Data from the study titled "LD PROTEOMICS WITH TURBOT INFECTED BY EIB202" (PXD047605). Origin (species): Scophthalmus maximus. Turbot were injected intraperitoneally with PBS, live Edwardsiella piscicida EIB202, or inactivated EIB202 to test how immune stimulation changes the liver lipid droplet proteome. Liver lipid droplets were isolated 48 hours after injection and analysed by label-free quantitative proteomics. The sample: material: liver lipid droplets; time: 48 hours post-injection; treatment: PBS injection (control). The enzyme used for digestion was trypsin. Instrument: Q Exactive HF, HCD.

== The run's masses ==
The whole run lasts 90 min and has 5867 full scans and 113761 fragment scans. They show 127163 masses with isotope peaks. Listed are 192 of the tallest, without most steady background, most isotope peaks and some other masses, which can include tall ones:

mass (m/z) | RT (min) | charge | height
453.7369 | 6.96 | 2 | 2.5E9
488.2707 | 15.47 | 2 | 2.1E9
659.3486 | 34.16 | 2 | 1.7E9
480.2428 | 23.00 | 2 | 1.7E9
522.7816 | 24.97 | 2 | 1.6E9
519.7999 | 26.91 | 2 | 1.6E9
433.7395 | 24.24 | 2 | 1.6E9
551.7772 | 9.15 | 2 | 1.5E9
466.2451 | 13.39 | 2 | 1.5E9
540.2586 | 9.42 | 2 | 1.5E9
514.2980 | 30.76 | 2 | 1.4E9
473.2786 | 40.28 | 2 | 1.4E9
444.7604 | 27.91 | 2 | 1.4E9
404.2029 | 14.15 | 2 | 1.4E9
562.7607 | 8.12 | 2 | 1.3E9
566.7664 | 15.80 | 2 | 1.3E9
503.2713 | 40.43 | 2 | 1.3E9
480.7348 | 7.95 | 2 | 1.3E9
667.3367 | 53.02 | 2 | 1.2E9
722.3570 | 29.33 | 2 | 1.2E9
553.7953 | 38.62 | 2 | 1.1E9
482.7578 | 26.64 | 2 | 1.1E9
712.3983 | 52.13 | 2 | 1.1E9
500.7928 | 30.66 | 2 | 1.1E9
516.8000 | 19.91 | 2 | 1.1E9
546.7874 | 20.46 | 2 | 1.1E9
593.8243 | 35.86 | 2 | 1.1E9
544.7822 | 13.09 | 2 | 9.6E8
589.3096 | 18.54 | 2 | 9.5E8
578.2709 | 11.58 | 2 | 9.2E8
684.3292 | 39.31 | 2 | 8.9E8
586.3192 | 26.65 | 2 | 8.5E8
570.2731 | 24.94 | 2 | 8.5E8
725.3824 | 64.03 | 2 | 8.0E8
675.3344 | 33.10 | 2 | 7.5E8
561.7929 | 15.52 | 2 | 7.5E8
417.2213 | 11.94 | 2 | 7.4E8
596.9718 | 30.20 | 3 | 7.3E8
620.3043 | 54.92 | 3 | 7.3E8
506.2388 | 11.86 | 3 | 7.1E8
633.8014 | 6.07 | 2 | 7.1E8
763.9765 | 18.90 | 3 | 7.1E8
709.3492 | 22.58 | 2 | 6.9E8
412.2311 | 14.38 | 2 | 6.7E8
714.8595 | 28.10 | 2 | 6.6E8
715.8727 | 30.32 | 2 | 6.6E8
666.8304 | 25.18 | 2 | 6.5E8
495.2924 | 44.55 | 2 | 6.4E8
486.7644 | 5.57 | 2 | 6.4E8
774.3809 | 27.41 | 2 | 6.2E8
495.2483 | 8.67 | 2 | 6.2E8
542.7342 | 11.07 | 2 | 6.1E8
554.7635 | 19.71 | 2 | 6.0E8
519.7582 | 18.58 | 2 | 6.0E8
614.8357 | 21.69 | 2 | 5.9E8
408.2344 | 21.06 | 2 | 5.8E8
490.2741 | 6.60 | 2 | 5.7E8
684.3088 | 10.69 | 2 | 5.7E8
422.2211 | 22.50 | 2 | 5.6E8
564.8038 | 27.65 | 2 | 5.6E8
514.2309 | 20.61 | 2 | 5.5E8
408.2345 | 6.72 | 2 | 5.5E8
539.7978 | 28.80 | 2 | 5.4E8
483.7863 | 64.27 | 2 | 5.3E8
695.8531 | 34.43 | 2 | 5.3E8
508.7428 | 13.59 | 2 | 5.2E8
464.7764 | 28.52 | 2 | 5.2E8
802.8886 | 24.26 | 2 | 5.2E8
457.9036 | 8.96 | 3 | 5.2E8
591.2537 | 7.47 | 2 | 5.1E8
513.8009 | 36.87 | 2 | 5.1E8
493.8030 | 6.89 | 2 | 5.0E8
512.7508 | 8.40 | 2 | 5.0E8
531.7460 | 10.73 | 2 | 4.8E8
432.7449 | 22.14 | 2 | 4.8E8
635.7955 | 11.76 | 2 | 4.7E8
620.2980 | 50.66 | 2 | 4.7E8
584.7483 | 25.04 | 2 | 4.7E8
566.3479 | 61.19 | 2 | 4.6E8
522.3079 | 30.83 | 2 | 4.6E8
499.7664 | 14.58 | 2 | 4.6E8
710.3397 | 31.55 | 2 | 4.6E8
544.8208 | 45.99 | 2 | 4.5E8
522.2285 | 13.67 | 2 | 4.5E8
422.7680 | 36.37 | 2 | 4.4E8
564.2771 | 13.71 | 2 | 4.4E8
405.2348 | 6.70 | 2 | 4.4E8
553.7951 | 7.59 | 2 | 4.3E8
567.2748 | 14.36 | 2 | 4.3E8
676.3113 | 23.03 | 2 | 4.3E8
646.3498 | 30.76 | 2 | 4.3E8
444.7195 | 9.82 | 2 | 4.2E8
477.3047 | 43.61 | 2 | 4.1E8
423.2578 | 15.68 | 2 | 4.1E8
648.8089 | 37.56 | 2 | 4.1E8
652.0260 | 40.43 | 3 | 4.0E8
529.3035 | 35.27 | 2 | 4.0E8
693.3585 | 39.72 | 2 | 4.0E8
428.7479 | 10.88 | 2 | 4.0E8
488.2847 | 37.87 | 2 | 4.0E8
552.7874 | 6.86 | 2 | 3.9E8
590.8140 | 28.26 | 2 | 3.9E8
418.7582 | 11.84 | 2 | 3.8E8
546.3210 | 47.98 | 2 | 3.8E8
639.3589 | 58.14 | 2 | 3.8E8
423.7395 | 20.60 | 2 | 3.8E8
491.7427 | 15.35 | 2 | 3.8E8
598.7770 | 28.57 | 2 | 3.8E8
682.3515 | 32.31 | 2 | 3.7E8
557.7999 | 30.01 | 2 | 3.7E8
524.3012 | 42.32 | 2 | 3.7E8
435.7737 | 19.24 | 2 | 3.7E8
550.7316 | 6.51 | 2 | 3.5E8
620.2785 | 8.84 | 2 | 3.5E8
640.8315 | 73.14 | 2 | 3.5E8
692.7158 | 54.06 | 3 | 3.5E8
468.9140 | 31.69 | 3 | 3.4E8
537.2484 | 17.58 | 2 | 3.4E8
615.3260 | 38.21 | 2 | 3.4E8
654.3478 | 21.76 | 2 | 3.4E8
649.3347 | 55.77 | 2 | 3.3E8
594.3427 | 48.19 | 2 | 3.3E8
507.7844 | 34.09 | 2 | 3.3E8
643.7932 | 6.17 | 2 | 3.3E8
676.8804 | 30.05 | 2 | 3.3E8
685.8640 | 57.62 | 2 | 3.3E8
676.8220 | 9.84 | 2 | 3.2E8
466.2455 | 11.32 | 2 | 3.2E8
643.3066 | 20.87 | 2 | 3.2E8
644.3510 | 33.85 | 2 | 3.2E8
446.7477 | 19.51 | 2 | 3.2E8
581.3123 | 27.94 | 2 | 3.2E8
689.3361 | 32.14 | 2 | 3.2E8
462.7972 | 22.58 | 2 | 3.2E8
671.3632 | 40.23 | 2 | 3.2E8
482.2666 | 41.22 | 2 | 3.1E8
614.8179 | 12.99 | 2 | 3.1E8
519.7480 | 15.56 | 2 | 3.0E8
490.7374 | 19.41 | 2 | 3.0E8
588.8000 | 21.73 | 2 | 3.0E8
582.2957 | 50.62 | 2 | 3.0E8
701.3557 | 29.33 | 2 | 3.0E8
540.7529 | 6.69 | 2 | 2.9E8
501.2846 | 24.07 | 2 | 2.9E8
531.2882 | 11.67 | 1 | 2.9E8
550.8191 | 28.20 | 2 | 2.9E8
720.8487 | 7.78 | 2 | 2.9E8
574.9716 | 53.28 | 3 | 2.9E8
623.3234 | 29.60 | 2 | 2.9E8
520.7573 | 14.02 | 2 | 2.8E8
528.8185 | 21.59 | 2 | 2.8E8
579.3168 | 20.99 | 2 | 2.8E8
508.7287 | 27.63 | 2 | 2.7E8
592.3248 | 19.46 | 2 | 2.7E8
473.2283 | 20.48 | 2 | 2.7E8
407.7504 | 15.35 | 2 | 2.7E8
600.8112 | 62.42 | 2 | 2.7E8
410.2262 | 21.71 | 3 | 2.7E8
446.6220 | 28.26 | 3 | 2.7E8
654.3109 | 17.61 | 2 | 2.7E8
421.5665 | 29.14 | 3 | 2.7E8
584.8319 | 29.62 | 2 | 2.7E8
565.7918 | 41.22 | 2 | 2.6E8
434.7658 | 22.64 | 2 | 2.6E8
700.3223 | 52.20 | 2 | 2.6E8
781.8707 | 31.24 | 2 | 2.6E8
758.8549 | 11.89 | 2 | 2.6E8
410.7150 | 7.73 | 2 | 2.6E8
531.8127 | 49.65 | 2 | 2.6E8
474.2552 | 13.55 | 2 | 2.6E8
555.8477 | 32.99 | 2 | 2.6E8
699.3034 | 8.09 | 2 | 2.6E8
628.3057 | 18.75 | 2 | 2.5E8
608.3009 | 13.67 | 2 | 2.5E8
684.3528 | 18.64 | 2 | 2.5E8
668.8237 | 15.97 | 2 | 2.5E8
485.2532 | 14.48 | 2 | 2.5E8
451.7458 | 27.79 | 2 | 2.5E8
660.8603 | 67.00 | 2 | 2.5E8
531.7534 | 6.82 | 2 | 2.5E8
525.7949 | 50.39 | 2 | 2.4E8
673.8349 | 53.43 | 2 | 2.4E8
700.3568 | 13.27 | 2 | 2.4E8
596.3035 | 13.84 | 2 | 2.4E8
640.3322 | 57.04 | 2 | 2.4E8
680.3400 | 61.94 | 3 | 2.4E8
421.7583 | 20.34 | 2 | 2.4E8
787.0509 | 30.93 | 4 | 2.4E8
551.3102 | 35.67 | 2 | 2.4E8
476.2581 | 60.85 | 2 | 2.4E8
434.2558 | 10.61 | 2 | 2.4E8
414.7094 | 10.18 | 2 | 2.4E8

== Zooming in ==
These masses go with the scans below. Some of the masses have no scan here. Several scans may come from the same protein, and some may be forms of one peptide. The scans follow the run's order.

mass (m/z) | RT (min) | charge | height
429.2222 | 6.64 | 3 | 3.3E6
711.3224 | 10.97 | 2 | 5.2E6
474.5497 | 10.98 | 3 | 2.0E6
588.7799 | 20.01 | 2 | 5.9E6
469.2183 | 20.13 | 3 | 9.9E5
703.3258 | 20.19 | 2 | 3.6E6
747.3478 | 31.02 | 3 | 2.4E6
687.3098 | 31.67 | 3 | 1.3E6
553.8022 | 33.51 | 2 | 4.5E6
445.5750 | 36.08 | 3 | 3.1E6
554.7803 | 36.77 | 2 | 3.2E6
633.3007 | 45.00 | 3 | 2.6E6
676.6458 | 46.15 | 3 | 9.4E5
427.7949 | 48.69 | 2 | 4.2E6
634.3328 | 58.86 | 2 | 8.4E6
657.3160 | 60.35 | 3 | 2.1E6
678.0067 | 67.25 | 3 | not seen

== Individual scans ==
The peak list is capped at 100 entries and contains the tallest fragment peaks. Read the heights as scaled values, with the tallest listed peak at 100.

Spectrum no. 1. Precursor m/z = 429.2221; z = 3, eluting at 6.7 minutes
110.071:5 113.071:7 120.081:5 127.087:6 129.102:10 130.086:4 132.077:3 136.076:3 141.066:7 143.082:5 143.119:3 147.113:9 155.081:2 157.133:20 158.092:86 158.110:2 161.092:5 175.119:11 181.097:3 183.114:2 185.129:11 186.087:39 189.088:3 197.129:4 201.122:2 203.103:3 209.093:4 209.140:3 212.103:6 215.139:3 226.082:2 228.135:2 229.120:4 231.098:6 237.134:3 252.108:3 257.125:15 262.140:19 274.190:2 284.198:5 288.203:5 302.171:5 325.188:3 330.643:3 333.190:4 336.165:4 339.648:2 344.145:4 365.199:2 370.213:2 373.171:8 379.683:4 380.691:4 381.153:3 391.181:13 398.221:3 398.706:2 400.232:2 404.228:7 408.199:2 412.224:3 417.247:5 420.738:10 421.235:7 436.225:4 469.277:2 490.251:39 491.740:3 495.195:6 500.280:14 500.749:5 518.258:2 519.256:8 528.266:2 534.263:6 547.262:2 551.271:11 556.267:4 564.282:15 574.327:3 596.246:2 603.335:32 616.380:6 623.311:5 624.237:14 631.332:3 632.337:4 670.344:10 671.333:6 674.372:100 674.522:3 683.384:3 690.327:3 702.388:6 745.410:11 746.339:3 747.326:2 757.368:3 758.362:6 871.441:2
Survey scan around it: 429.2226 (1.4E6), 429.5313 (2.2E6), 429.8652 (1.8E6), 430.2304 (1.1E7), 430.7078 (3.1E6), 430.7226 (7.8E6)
Match: ALTELSHGSNTR
Probability correct: 99%
Source protein: Acyl-coenzyme A oxidase (F2P81_002155, A0A6A4TDG2)
Fragment annotation:
110.071  imm. H
157.133  a2
158.092  y1-NH3
175.119  y1
185.129  b2
336.165  y6^2
379.683  y7^2
436.225  y8^2
491.740  y9-H2O^2
500.749  y9^2
534.263  y5
547.262  b11-H2O^2
551.271  y10^2
556.267  b11^2
671.333  y6
758.362  y7
871.441  y8

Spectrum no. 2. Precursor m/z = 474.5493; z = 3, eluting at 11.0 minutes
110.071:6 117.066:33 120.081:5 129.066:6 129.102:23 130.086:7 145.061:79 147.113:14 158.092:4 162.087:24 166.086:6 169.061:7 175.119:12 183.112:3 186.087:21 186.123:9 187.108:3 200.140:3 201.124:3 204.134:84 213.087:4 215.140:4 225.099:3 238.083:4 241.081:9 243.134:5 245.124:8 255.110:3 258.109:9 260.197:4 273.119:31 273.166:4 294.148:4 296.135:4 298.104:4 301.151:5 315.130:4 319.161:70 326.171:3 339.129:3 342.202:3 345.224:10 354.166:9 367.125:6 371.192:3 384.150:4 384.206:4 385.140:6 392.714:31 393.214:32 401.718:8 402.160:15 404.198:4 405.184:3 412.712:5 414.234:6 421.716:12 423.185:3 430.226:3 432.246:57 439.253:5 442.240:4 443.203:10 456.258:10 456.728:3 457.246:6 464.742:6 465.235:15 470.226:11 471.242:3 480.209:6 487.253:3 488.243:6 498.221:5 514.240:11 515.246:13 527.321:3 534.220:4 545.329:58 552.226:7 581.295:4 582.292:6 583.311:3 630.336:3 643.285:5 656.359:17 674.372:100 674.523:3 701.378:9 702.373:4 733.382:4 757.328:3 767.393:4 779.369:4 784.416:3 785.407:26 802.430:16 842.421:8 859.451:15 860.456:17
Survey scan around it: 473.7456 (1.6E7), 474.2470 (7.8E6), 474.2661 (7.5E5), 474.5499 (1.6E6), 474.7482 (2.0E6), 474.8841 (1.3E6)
Match: HSAFAENIEEM[+15.9949]K
Probability correct: 90%
Source protein: Acyl-coenzyme A oxidase (F2P81_002155, A0A6A4TDG2)
Fragment annotation:
110.071  imm. H
120.081  imm. F
129.102  y1-H2O
130.086  y1-NH3
147.113  y1
225.099  b2
294.148  y2
296.135  b3
405.184  y3-H2O
443.203  b4
514.240  b5
534.220  y4-H2O
643.285  b6
757.328  b7
779.369  y6
Apparently also in the isolation window: SGQELLDGK, charge 2, m/z 473.74; its peaks: b2 145.061, y2 204.134, b3 273.119, y3 319.161, b4 402.160, y4 432.246, b5 515.246, y5 545.329, y6 674.372, y7 802.430, y8 859.451

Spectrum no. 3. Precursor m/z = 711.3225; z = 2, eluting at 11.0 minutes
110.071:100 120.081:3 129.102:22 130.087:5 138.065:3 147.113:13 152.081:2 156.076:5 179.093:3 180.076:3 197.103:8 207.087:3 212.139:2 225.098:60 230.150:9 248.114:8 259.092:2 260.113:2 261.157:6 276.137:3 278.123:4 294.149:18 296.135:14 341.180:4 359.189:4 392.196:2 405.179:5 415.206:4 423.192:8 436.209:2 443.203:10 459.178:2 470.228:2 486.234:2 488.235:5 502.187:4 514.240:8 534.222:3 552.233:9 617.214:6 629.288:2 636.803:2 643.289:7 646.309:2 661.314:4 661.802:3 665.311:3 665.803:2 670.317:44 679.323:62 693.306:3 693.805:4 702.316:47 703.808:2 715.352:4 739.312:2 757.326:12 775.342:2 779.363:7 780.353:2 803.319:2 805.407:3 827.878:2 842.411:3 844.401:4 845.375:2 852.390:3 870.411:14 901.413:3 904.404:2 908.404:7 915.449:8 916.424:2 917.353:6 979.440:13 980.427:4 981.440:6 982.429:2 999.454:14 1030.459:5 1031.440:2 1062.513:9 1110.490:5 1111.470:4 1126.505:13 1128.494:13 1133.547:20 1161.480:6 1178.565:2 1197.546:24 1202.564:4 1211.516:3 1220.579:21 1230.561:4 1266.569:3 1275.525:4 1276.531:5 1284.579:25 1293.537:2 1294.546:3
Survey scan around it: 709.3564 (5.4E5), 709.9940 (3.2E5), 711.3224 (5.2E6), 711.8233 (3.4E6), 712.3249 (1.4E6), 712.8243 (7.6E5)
The same neutral mass as scan 2, in a different charge state and at about the same time. The peaks in common include that scan's b3, b4, b5, b6, b7, y1, y2 and y6.
Match: HSAFAENIEEM[+15.9949]K
Probability correct: 99%
Source protein: Acyl-coenzyme A oxidase (F2P81_002155, A0A6A4TDG2)
Fragment annotation:
110.071  imm. H
120.081  imm. F
129.102  y1-H2O
130.087  y1-NH3
147.113  y1
197.103  a2
207.087  b2-H2O
225.098  b2
230.150  y2-CH4SO
259.092  internal EE
276.137  y2-H2O
278.123  b3-H2O
294.149  y2
296.135  b3
359.189  y3-CH4SO
405.179  y3-H2O
415.206  a4
423.192  y3
443.203  b4
488.235  y4-CH4SO
514.240  b5
534.222  y4-H2O
552.233  y4
643.289  b6
665.311  y5
679.323  parent-CH4SO^2
702.316  parent-H2O^2
739.312  b7-H2O
757.326  b7
779.363  y6
842.411  a8
844.401  y7-CH4SO
870.411  b8
908.404  y7
979.440  y8
981.440  b9-H2O
982.429  b9-NH3
999.454  b9
1062.513  y9-CH4SO
1110.490  b10-H2O
1111.470  b10-NH3
1126.505  y9
1128.494  b10
1133.547  y10-CH4SO
1197.546  y10
1220.579  y11-CH4SO
1266.569  y11-H2O
1275.525  b11
1276.531  b11 M+1
1284.579  y11

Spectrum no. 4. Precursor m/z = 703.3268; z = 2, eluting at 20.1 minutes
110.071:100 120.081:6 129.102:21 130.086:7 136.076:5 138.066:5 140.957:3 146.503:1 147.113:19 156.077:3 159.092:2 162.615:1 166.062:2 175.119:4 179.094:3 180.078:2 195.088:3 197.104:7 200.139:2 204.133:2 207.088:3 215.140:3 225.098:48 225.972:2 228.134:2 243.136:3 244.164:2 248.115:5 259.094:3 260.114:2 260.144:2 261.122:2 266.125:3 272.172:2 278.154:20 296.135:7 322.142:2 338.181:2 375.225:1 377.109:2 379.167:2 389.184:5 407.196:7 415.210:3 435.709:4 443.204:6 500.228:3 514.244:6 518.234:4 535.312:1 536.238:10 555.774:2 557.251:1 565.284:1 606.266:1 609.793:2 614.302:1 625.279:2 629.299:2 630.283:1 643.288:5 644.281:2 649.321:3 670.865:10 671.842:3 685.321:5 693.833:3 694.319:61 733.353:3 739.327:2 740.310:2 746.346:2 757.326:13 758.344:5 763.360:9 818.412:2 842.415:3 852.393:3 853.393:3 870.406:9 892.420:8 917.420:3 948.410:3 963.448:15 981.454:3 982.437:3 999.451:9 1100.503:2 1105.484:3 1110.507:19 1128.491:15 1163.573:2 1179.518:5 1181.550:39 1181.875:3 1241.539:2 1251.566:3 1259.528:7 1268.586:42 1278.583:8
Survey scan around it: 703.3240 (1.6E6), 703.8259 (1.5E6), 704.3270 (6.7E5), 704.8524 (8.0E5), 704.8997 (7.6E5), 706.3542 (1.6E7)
Relative to scan 2, this peptide measures about 15.99 Da lighter. The peaks in common include that scan's b2, b3, b4, b5, b6, b7 and y1. Shifted by that mass: scan 2's y2 to 278.154.
Match: HSAFAENIEEMK
Probability correct: 99%
Source protein: Acyl-coenzyme A oxidase (F2P81_002155, A0A6A4TDG2)
Fragment annotation:
110.071  imm. H
120.081  imm. F
129.102  y1-H2O
130.086  y1-NH3
147.113  y1
197.104  a2
200.139  internal NI-CO
207.088  b2-H2O
215.140  internal IE-CO
225.098  b2
228.134  internal NI
243.136  internal IE
259.094  internal EE
260.144  y2-H2O
261.122  y2-NH3
278.154  y2
296.135  b3
322.142  b6^2
379.167  b7^2
389.184  y3-H2O
407.196  y3
415.210  a4
435.709  b8^2
443.204  b4
500.228  b9^2
514.244  b5
518.234  y4-H2O
536.238  y4
625.279  b6-H2O
630.283  b11^2
643.288  b6
649.321  y5
694.319  parent-H2O^2
739.327  b7-H2O
740.310  b7-NH3
746.346  y6-NH3
757.326  b7
763.360  y6
842.415  a8
852.393  b8-H2O
853.393  b8-NH3
870.406  b8
892.420  y7
963.448  y8
981.454  b9-H2O
982.437  b9-NH3
999.451  b9
1100.503  a10
1110.507  y9
1128.491  b10
1181.550  y10
1241.539  b11-H2O
1251.566  y11-NH3
1259.528  b11
1268.586  y11

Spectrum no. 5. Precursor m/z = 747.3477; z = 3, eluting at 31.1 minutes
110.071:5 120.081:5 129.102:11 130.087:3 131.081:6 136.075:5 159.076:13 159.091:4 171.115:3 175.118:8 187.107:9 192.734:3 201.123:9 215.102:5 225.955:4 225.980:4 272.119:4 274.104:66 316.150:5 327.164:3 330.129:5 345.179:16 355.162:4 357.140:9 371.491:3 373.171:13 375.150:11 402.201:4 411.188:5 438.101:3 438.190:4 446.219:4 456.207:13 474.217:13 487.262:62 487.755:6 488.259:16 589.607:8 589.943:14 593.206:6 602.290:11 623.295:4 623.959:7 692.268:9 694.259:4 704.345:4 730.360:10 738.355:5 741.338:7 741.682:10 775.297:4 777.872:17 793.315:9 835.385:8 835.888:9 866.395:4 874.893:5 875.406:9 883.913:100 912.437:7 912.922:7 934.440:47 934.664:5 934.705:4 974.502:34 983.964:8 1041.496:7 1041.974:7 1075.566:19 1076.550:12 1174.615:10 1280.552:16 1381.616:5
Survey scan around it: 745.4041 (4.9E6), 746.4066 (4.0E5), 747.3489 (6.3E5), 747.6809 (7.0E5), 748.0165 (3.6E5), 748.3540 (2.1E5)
Match: TGDVTPDGC[+57.0215]YVTPFKDPNTR
Probability correct: 99%
Source protein: Acyl-coenzyme A oxidase (F2P81_002155, A0A6A4TDG2)
Fragment annotation:
120.081  imm. F
131.081  a2
136.075  imm. Y
159.076  b2
175.118  y1
187.107  internal DV-CO
201.123  internal VT
215.102  internal DV
274.104  b3
316.150  internal DVT
345.179  a4
355.162  b4-H2O
373.171  b4
456.207  b5-H2O
474.217  b5
487.262  y4
487.755  y8^2
593.206  internal PDGC[+57.0215]Y
602.290  y5
692.268  internal PDGC[+57.0215]YV
741.338  parent-H2O^3
741.682  parent-NH3^3
777.872  y13^2
835.385  y14^2
835.888  y14^2 M+1
874.893  y15-H2O^2
875.406  y15-NH3^2
883.913  y15^2
934.440  y16^2
974.502  y8
983.964  y17^2
1041.496  y18^2
1075.566  y9
1174.615  y10

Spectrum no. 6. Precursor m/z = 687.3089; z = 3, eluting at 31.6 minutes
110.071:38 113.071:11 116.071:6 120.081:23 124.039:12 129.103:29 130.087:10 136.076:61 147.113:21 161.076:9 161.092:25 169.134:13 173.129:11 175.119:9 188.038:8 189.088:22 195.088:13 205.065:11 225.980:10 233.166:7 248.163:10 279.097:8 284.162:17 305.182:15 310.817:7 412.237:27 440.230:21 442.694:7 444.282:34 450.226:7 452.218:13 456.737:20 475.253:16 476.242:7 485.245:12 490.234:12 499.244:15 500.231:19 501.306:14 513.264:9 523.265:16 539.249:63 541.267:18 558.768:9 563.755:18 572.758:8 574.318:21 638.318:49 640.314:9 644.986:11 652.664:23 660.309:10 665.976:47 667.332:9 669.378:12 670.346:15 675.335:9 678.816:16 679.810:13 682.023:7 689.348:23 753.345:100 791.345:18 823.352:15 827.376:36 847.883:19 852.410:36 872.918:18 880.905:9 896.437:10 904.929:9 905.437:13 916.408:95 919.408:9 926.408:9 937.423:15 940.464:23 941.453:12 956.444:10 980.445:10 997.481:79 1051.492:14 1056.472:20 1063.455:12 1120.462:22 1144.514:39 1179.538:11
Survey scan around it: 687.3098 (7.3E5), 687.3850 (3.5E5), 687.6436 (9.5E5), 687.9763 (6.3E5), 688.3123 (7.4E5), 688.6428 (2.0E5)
Match: TSILHDC[+57.0215]LGM[+15.9949]YDVSM[+15.9949]SAK
Probability correct: 99%
Source protein: Acyl-coenzyme A oxidase (F2P81_002155, A0A6A4TDG2)
Fragment annotation:
110.071  imm. H
129.103  y1-H2O
130.087  y1-NH3
136.076  imm. Y
147.113  y1
161.092  a2
189.088  b2
205.065  internal GM[+15.9949]
279.097  internal YD
284.162  b3-H2O
305.182  y3
452.218  y4
475.253  y5-CH4SO
490.234  b9-H2O^2
499.244  b9^2
539.249  y5
563.755  b10-H2O^2
572.758  b10^2
574.318  y6-CH4SO
638.318  y6
665.976  parent-CH4SO^3
667.332  b6
689.348  y7-CH4SO
753.345  y7
827.376  b7
852.410  y8-CH4SO
916.408  y8
940.464  b8
997.481  b9
1056.472  y10-CH4SO
1063.455  y9
1120.462  y10
1144.514  b10

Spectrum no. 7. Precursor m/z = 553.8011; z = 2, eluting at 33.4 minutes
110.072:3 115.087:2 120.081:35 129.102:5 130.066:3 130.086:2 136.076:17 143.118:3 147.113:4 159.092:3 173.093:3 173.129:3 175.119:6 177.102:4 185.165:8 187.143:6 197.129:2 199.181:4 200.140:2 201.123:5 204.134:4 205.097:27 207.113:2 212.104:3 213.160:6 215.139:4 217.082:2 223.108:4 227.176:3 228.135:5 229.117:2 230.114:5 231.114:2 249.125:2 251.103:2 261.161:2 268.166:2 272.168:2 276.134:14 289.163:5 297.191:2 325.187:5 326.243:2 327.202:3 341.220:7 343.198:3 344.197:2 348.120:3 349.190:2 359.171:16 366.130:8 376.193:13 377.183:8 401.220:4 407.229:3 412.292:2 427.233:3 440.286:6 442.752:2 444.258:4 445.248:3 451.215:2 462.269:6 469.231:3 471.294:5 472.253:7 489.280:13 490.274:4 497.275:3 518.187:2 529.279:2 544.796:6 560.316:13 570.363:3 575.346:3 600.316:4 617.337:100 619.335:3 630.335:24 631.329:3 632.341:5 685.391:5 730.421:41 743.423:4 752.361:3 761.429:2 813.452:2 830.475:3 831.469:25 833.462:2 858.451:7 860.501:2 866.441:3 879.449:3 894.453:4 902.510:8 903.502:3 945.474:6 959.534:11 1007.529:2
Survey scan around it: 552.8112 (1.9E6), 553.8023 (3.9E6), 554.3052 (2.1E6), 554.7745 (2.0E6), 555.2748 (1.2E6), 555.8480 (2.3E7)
Match: FGATLGALSGGR
Probability correct: 99%
Source protein: Acyl-coenzyme A oxidase (F2P81_002155, A0A6A4TDG2)
Fragment annotation:
120.081  imm. F
173.093  internal AT
173.129  internal LS-CO
175.119  y1
177.102  a2
187.143  internal TL-CO
197.129  internal TL-H2O
201.123  internal LS
205.097  b2
212.104  internal GAT-H2O
215.139  internal TL
230.114  internal GAT
276.134  b3
289.163  y3
343.198  internal GATL
349.190  a4
359.171  b4-H2O
376.193  y4
377.183  b4
407.229  y9-H2O^2
442.752  y10-H2O^2
472.253  b5-H2O
489.280  y5
529.279  b6-H2O
544.796  parent-H2O^2
560.316  y6
600.316  b7-H2O
617.337  y7
730.421  y8
813.452  y9-H2O
831.469  y9
902.510  y10
959.534  y11
Apparently also in the isolation window: YSDIPNFPR, charge 2, m/z 554.77; its peaks: b2 251.103, b3 366.130, y5 630.335, y6 743.423, y7 858.451

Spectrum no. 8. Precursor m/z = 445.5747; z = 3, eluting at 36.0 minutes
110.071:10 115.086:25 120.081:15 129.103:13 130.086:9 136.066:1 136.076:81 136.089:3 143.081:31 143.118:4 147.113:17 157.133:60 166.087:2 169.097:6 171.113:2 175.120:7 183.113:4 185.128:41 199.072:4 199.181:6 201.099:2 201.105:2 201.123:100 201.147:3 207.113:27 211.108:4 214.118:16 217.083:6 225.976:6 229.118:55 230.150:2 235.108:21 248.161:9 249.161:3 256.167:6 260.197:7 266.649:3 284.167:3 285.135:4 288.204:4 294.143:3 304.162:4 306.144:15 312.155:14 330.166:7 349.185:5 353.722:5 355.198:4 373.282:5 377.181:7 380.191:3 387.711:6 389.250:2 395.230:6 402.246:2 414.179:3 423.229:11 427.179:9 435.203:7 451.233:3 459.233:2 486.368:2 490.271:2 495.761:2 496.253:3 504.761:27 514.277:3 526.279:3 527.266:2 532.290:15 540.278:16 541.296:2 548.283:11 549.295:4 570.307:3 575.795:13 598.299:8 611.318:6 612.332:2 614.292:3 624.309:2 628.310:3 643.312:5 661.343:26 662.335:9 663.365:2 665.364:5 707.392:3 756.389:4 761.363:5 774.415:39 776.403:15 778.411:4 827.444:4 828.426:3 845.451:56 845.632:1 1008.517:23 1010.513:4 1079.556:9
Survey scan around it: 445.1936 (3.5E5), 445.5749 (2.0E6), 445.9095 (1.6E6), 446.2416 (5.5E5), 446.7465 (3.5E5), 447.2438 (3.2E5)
Match: LAAAYALEHFTK
Probability correct: 99%
Source protein: Acyl-coenzyme A oxidase (F2P81_002155, A0A6A4TDG2)
Fragment annotation:
110.071  imm. H
115.086  internal AA-CO
120.081  imm. F
129.103  y1-H2O
130.086  y1-NH3
136.076  imm. Y
143.081  internal AA
147.113  y1
157.133  a2
185.128  b2
207.113  internal AY-CO
214.118  internal AAA
230.150  y2-H2O
235.108  internal AY
248.161  y2
256.167  b3
266.649  y4^2
285.135  internal HF
306.144  internal AAY
377.181  internal AAAY
380.191  internal LEH
387.711  y6^2
395.230  y3
414.179  internal EHF
423.229  y7^2
451.233  internal ALEH
490.271  b5
495.761  y8-H2O^2
496.253  y8-NH3^2
504.761  y8^2
514.277  y4-H2O
527.266  internal LEHF
532.290  y4
540.278  y9^2
575.795  y10^2
611.318  y11^2
643.312  y5-H2O
774.415  y6
827.444  y7-H2O
828.426  y7-NH3
845.451  y7
1008.517  y8
1079.556  y9

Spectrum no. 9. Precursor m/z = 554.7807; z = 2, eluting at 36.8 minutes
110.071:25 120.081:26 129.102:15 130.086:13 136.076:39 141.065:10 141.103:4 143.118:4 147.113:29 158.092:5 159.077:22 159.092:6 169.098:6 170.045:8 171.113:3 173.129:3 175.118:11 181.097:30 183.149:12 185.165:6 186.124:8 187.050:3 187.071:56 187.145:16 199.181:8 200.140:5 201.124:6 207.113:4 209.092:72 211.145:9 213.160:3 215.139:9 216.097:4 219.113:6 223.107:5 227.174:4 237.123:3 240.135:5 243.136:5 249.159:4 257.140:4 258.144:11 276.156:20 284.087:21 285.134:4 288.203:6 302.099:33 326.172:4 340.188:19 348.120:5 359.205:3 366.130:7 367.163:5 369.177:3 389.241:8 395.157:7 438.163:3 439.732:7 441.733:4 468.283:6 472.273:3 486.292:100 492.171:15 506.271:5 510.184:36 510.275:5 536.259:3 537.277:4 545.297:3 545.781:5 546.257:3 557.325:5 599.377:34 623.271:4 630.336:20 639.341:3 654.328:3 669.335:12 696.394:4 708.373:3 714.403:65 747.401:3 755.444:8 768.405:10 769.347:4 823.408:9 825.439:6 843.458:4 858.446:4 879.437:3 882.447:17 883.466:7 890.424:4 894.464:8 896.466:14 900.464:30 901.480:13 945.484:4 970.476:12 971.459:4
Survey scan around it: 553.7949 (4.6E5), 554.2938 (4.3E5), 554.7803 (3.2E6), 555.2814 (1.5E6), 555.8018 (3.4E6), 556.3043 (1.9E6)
Match: [-17.0265]-QPGEDLPLEK
Probability correct: 99%
Source protein: Acyl-coenzyme A oxidase (F2P81_002155, A0A6A4TDG2)
Fragment annotation:
129.102  y1-H2O
130.086  y1-NH3
147.113  y1
159.077  internal GE-CO
181.097  a2
183.149  internal LP-CO
187.071  internal GE
209.092  b2
211.145  internal LP
215.139  internal LE-CO
243.136  internal LE
258.144  y2-H2O
276.156  y2
284.087  internal GED-H2O
302.099  internal GED
326.172  internal DLP
340.188  internal PLE
367.163  a4
389.241  y3
395.157  b4
441.733  y8-H2O^2
468.283  y4-H2O
486.292  y4
492.171  b5-H2O
510.184  b5
545.781  parent-H2O^2
599.377  y5
623.271  b6
696.394  y6-H2O
714.403  y6
825.439  y7-H2O
900.464  y8

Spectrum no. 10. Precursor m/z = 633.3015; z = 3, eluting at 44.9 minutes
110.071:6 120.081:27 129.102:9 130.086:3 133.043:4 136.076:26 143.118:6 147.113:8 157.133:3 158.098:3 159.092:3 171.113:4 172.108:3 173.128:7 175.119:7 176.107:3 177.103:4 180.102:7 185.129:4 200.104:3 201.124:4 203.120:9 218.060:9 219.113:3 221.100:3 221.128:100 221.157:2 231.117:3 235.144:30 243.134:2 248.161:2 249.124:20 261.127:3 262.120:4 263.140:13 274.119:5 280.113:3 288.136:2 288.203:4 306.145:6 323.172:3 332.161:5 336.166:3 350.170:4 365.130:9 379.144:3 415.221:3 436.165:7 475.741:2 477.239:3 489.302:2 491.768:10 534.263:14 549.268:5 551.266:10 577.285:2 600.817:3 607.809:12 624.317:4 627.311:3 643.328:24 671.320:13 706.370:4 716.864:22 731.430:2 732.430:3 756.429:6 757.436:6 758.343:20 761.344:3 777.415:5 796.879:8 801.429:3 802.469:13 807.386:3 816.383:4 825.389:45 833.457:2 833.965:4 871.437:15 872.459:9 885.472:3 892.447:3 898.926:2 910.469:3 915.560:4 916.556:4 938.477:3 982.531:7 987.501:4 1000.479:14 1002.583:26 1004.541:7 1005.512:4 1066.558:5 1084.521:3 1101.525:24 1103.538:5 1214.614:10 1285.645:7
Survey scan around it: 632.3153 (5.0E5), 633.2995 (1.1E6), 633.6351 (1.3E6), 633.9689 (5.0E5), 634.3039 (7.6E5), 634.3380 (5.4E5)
Compared with scan 1, this peptide measures about 612.24 Da heavier. Recurring here: that scan's y1, y5, y6, y6^2, y8 and y10^2.
Match: TFGC[+57.0215]FALTELSHGSNTR
Probability correct: 99%
Source protein: Acyl-coenzyme A oxidase (F2P81_002155, A0A6A4TDG2)
Fragment annotation:
110.071  imm. H
120.081  imm. F
133.043  imm. C(cam)
157.133  internal AL-CO
173.128  internal LS-CO
175.119  y1
185.129  internal AL
201.124  internal LS
218.060  internal GC[+57.0215]
219.113  internal FA
221.128  a2
231.117  b2-H2O
243.134  internal EL
249.124  b2
288.136  b3-H2O
306.145  b3
336.166  y6^2
365.130  internal FGC[+57.0215]
379.144  internal C[+57.0215]FA
415.221  internal ALTE
436.165  internal GC[+57.0215]FA
477.239  y4
534.263  y5
551.266  y10^2
607.809  y11^2
643.328  y12^2
671.320  y6
716.864  y13^2
796.879  y14^2
816.383  y15-H2O^2
825.389  y15^2
871.437  y8
898.926  y16^2
1000.479  y9
1101.525  y10
1214.614  y11
1285.645  y12

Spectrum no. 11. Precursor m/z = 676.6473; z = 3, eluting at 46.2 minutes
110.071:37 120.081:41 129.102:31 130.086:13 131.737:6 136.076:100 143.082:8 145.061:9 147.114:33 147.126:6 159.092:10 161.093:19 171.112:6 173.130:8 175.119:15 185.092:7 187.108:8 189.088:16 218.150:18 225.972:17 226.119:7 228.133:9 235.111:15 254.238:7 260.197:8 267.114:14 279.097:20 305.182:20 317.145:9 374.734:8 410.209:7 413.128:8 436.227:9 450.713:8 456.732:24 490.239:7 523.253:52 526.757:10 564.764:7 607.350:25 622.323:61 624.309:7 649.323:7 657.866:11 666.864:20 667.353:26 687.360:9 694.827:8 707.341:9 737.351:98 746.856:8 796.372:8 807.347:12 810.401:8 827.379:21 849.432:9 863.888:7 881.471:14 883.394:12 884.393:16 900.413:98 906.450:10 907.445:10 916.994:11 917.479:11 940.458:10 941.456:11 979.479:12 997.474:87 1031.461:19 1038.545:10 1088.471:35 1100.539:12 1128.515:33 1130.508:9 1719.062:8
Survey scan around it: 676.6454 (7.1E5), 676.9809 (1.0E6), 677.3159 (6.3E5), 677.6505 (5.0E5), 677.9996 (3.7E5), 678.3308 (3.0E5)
Relative to scan 6, the neutral mass is about 31.98 Da lighter. The peaks in common include that scan's b2, b7, b8, b9, y1 and y3. Shifted by that mass: scan 6's y9 to 1031.461, y10 to 1088.471.
Match: TSILHDC[+57.0215]LGMYDVSMSAK
Probability correct: 99%
Source protein: Acyl-coenzyme A oxidase (F2P81_002155, A0A6A4TDG2)
Fragment annotation:
110.071  imm. H
129.102  y1-H2O
130.086  y1-NH3
136.076  imm. Y
147.114  y1
161.093  a2
171.112  internal LG
187.108  internal VS
189.088  b2
218.150  y2
279.097  internal YD
305.182  y3
413.128  internal HDC[+57.0215]
436.227  y4
450.713  y8^2
490.239  b9-H2O^2
523.253  y5
564.764  b10^2
622.323  y6
649.323  b6-H2O
667.353  b6
737.351  y7
807.347  y14^2
827.379  b7
863.888  y15^2
883.394  y8-NH3
900.413  y8
940.458  b8
941.456  b8 M+1
979.479  b9-H2O
997.474  b9
1031.461  y9
1088.471  y10
1128.515  b10

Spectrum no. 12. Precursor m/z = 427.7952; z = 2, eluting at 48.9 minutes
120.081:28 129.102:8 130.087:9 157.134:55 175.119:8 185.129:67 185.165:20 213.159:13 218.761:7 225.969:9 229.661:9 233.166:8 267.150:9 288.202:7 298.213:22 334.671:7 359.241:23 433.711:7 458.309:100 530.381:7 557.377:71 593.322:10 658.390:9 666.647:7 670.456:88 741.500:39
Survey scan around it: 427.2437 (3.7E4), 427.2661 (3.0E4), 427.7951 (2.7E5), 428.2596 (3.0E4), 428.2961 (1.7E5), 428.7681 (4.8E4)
Match: LALVVAIR
Probability correct: 99%
Source protein: Acyl-coenzyme A oxidase (F2P81_002155, A0A6A4TDG2)
Fragment annotation:
157.134  a2
175.119  y1
185.129  b2
185.165  internal LV-CO
213.159  internal LV
229.661  y4^2
288.202  y2
298.213  b3
359.241  y3
458.309  y4
557.377  y5
670.456  y6
741.500  y7

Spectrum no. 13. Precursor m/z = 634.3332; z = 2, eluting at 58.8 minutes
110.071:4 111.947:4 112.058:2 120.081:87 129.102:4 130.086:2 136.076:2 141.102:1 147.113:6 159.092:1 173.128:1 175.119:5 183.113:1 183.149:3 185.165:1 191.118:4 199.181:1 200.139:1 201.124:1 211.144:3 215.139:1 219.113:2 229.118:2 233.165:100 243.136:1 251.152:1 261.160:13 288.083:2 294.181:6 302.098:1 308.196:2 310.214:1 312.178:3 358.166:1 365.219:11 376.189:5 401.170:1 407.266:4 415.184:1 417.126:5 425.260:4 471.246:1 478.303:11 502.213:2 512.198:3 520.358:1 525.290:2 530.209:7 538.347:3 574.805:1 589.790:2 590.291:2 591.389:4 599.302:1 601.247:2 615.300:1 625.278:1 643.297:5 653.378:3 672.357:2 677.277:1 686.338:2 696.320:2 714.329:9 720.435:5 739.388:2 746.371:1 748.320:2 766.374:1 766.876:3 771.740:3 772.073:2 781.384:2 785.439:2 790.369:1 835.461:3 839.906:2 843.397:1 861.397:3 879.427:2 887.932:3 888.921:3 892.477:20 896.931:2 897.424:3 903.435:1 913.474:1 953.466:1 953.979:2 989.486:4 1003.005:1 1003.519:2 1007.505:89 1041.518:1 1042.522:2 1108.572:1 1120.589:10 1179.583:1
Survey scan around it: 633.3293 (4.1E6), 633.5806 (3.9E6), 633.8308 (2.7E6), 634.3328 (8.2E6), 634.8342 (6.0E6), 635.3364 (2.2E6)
Match: FIDGDEILAFK
Probability correct: 99%
Source protein: Acyl-coenzyme A oxidase (F2P81_002155, A0A6A4TDG2)
Fragment annotation:
120.081  imm. F
129.102  y1-H2O
130.086  y1-NH3
147.113  y1
201.124  internal ID-CO
215.139  internal EI-CO
229.118  internal ID
233.165  a2
243.136  internal EI
261.160  b2
288.083  internal DGD
294.181  y2
302.098  internal GDE
365.219  y3
376.189  b3
401.170  internal IDGD
415.184  internal GDEI
417.126  internal DGDE
471.246  internal DEIL
478.303  y4
591.389  y5
677.277  b6
720.435  y6
790.369  b7
835.461  y7
892.477  y8
989.486  y9-H2O
1007.505  y9
1120.589  y10
Apparently also in the isolation window: FAPPLVINEQELHEC[+57.0215]VDIIHR, charge 4, m/z 633.08; its peaks: y1 175.119, b2 219.113, y2 312.178, y3 425.260, y4 538.347, y5 653.378, y8 1041.518

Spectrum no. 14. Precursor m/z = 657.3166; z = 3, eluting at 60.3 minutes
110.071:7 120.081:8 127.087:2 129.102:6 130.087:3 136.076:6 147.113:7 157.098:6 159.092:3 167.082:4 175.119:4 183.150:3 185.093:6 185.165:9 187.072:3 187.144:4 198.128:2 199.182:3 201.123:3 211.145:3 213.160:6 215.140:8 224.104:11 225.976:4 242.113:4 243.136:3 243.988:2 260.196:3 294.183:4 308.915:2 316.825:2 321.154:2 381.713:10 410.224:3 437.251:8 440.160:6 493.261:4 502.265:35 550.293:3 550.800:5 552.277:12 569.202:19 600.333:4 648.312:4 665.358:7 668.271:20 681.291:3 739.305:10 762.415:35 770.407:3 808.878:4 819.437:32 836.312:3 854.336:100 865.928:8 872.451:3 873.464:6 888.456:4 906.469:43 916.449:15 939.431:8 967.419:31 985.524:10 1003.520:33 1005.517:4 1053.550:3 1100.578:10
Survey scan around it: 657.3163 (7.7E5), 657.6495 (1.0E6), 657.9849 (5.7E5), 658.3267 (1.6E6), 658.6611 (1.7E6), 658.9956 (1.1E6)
Match: [+42.0106]-MEHEVADLPSGPLDVYR
Probability correct: 99%
Source protein: Acyl-coenzyme A oxidase (F2P81_002155, A0A6A4TDG2)
Fragment annotation:
110.071  imm. H
136.076  imm. Y
157.098  internal PS-CO
167.082  internal PS-H2O
175.119  y1
183.150  internal LP-CO
185.093  internal PS
187.072  internal AD
211.145  internal LP
224.104  internal PSG-H2O
242.113  internal PSG
321.154  y2-NH3
381.713  y6^2
410.224  y7^2
437.251  y3
440.160  b3
493.261  y9-H2O^2
502.265  y9^2
550.293  y10-NH3^2
552.277  y4
569.202  b4
665.358  y5
668.271  b5
739.305  b6
762.415  y6
819.437  y7
854.336  b7
888.456  y8-H2O
906.469  y8
939.431  a8
967.419  b8
1003.520  y9

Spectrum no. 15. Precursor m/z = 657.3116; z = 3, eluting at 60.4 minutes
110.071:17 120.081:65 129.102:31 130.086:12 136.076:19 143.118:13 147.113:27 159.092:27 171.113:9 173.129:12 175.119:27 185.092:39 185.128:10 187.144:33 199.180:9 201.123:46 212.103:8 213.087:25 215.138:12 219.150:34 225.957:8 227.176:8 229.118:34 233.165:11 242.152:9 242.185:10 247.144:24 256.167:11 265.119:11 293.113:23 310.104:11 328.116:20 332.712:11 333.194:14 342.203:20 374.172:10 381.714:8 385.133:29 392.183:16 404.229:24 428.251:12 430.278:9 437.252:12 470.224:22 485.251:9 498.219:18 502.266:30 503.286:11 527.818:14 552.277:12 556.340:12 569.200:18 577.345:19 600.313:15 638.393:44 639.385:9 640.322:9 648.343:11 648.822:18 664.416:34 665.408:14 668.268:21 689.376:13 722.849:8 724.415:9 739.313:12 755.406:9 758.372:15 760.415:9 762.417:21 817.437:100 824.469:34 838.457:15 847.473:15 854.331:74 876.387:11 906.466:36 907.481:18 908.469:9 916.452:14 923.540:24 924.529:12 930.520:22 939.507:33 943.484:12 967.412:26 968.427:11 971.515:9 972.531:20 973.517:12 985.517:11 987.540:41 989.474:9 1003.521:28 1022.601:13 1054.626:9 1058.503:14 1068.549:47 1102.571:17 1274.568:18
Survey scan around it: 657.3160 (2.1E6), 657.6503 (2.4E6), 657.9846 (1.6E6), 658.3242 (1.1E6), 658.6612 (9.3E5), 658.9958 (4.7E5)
Same precursor as scan 14 and at about the same time. The peaks in common include that scan's y1, y3, y4, y6, y6^2, y8, y9 and y9^2.
Match: [+42.0106]-MEHEVADLPSGPLDVYR
Probability correct: 90%
Source protein: Acyl-coenzyme A oxidase (F2P81_002155, A0A6A4TDG2)
Fragment annotation:
110.071  imm. H
136.076  imm. Y
175.119  y1
381.714  y6^2
437.252  y3
502.266  y9^2
552.277  y4
569.200  b4
648.343  y5-NH3
668.268  b5
739.313  b6
762.417  y6
854.331  b7
906.466  y8
967.412  b8
985.517  y9-H2O
1003.521  y9
Apparently also in the isolation window: VFETNFFGVVR, charge 2, m/z 657.85; its peaks: b2 247.144, y4 430.278, y5 577.345, y6 724.415, y7 838.457, y8 939.507, y9 1068.549

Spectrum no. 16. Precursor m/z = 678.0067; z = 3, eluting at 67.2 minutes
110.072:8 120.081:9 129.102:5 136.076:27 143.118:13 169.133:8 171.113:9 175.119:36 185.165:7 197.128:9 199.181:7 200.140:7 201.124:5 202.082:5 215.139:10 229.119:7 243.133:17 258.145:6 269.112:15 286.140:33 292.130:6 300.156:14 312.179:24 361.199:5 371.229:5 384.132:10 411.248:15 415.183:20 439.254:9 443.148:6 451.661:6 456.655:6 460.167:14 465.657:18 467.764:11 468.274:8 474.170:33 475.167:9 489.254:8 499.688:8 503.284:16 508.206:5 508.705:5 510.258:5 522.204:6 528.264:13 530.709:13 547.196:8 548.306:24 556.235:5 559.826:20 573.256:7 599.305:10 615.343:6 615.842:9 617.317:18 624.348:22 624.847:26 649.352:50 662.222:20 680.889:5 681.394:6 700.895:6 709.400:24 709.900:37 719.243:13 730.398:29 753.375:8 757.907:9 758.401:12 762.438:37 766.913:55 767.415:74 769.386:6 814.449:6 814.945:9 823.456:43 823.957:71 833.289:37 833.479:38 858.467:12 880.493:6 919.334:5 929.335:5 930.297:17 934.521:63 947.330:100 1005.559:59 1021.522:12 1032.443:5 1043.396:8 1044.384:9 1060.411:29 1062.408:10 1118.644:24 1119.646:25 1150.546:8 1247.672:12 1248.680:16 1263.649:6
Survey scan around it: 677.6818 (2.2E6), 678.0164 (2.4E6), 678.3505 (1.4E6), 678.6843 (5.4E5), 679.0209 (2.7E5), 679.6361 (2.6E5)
Match: NSEEIPVLEYQLQQWR
Probability correct: 90%
Source protein: Acyl-coenzyme A oxidase (F2P81_002155, A0A6A4TDG2)
Fragment annotation:
136.076  imm. Y
175.119  y1
202.082  b2
361.199  y2
443.148  b4-NH3
460.167  b4
489.254  y3
573.256  b5
599.305  y4-H2O
617.317  y4
730.398  y5
858.467  y6
1021.522  y7
1263.649  y9
Apparently also in the isolation window: MHDYDGNNLLDGLELATAITHVHR, charge 4, m/z 677.08; its peaks: y2 312.179, b3 384.132, y3 411.248, b4 547.196, y4 548.306, y5 649.352, b5 662.222, b6 719.243, y6 762.438, b7 833.289, y7 833.479, y8 934.521, b8 947.330, y9 1005.559, b9 1060.411, y10 1118.644

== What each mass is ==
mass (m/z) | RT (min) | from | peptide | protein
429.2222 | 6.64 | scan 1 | ALTELSHGSNTR | Acyl-coenzyme A oxidase (A0A6A4TDG2)
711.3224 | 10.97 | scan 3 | HSAFAENIEEM[+15.9949]K | Acyl-coenzyme A oxidase (A0A6A4TDG2)
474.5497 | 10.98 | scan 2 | HSAFAENIEEM[+15.9949]K | Acyl-coenzyme A oxidase (A0A6A4TDG2)
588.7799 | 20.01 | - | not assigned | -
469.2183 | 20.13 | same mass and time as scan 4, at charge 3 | HSAFAENIEEMK | Acyl-coenzyme A oxidase (A0A6A4TDG2)
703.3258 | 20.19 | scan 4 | HSAFAENIEEMK | Acyl-coenzyme A oxidase (A0A6A4TDG2)
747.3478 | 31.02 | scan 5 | TGDVTPDGC[+57.0215]YVTPFKDPNTR | Acyl-coenzyme A oxidase (A0A6A4TDG2)
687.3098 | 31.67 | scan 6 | TSILHDC[+57.0215]LGM[+15.9949]YDVSM[+15.9949]SAK | Acyl-coenzyme A oxidase (A0A6A4TDG2)
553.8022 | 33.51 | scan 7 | FGATLGALSGGR | Acyl-coenzyme A oxidase (A0A6A4TDG2)
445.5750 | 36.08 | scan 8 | LAAAYALEHFTK | Acyl-coenzyme A oxidase (A0A6A4TDG2)
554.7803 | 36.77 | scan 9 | [-17.0265]-QPGEDLPLEK | Acyl-coenzyme A oxidase (A0A6A4TDG2)
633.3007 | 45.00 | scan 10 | TFGC[+57.0215]FALTELSHGSNTR | Acyl-coenzyme A oxidase (A0A6A4TDG2)
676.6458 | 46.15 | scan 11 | TSILHDC[+57.0215]LGMYDVSMSAK | Acyl-coenzyme A oxidase (A0A6A4TDG2)
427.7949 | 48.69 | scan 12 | LALVVAIR | Acyl-coenzyme A oxidase (A0A6A4TDG2)
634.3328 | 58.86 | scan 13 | FIDGDEILAFK | Acyl-coenzyme A oxidase (A0A6A4TDG2)
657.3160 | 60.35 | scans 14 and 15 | [+42.0106]-MEHEVADLPSGPLDVYR | Acyl-coenzyme A oxidase (A0A6A4TDG2)
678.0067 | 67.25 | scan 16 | NSEEIPVLEYQLQQWR | Acyl-coenzyme A oxidase (A0A6A4TDG2)

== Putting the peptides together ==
- Scans 1, 2, 3, 4, 5, 6, 7, 8, 9, 10, 11, 12, 13, 14, 15 and 16: 12 peptides of Acyl-coenzyme A oxidase (F2P81_002155, A0A6A4TDG2). These scans cover residues 1-17, 30-40, 56-65, 95-112, 132-160, 269-300, 313-320, 332-347 and 352-363 of its 709 residues.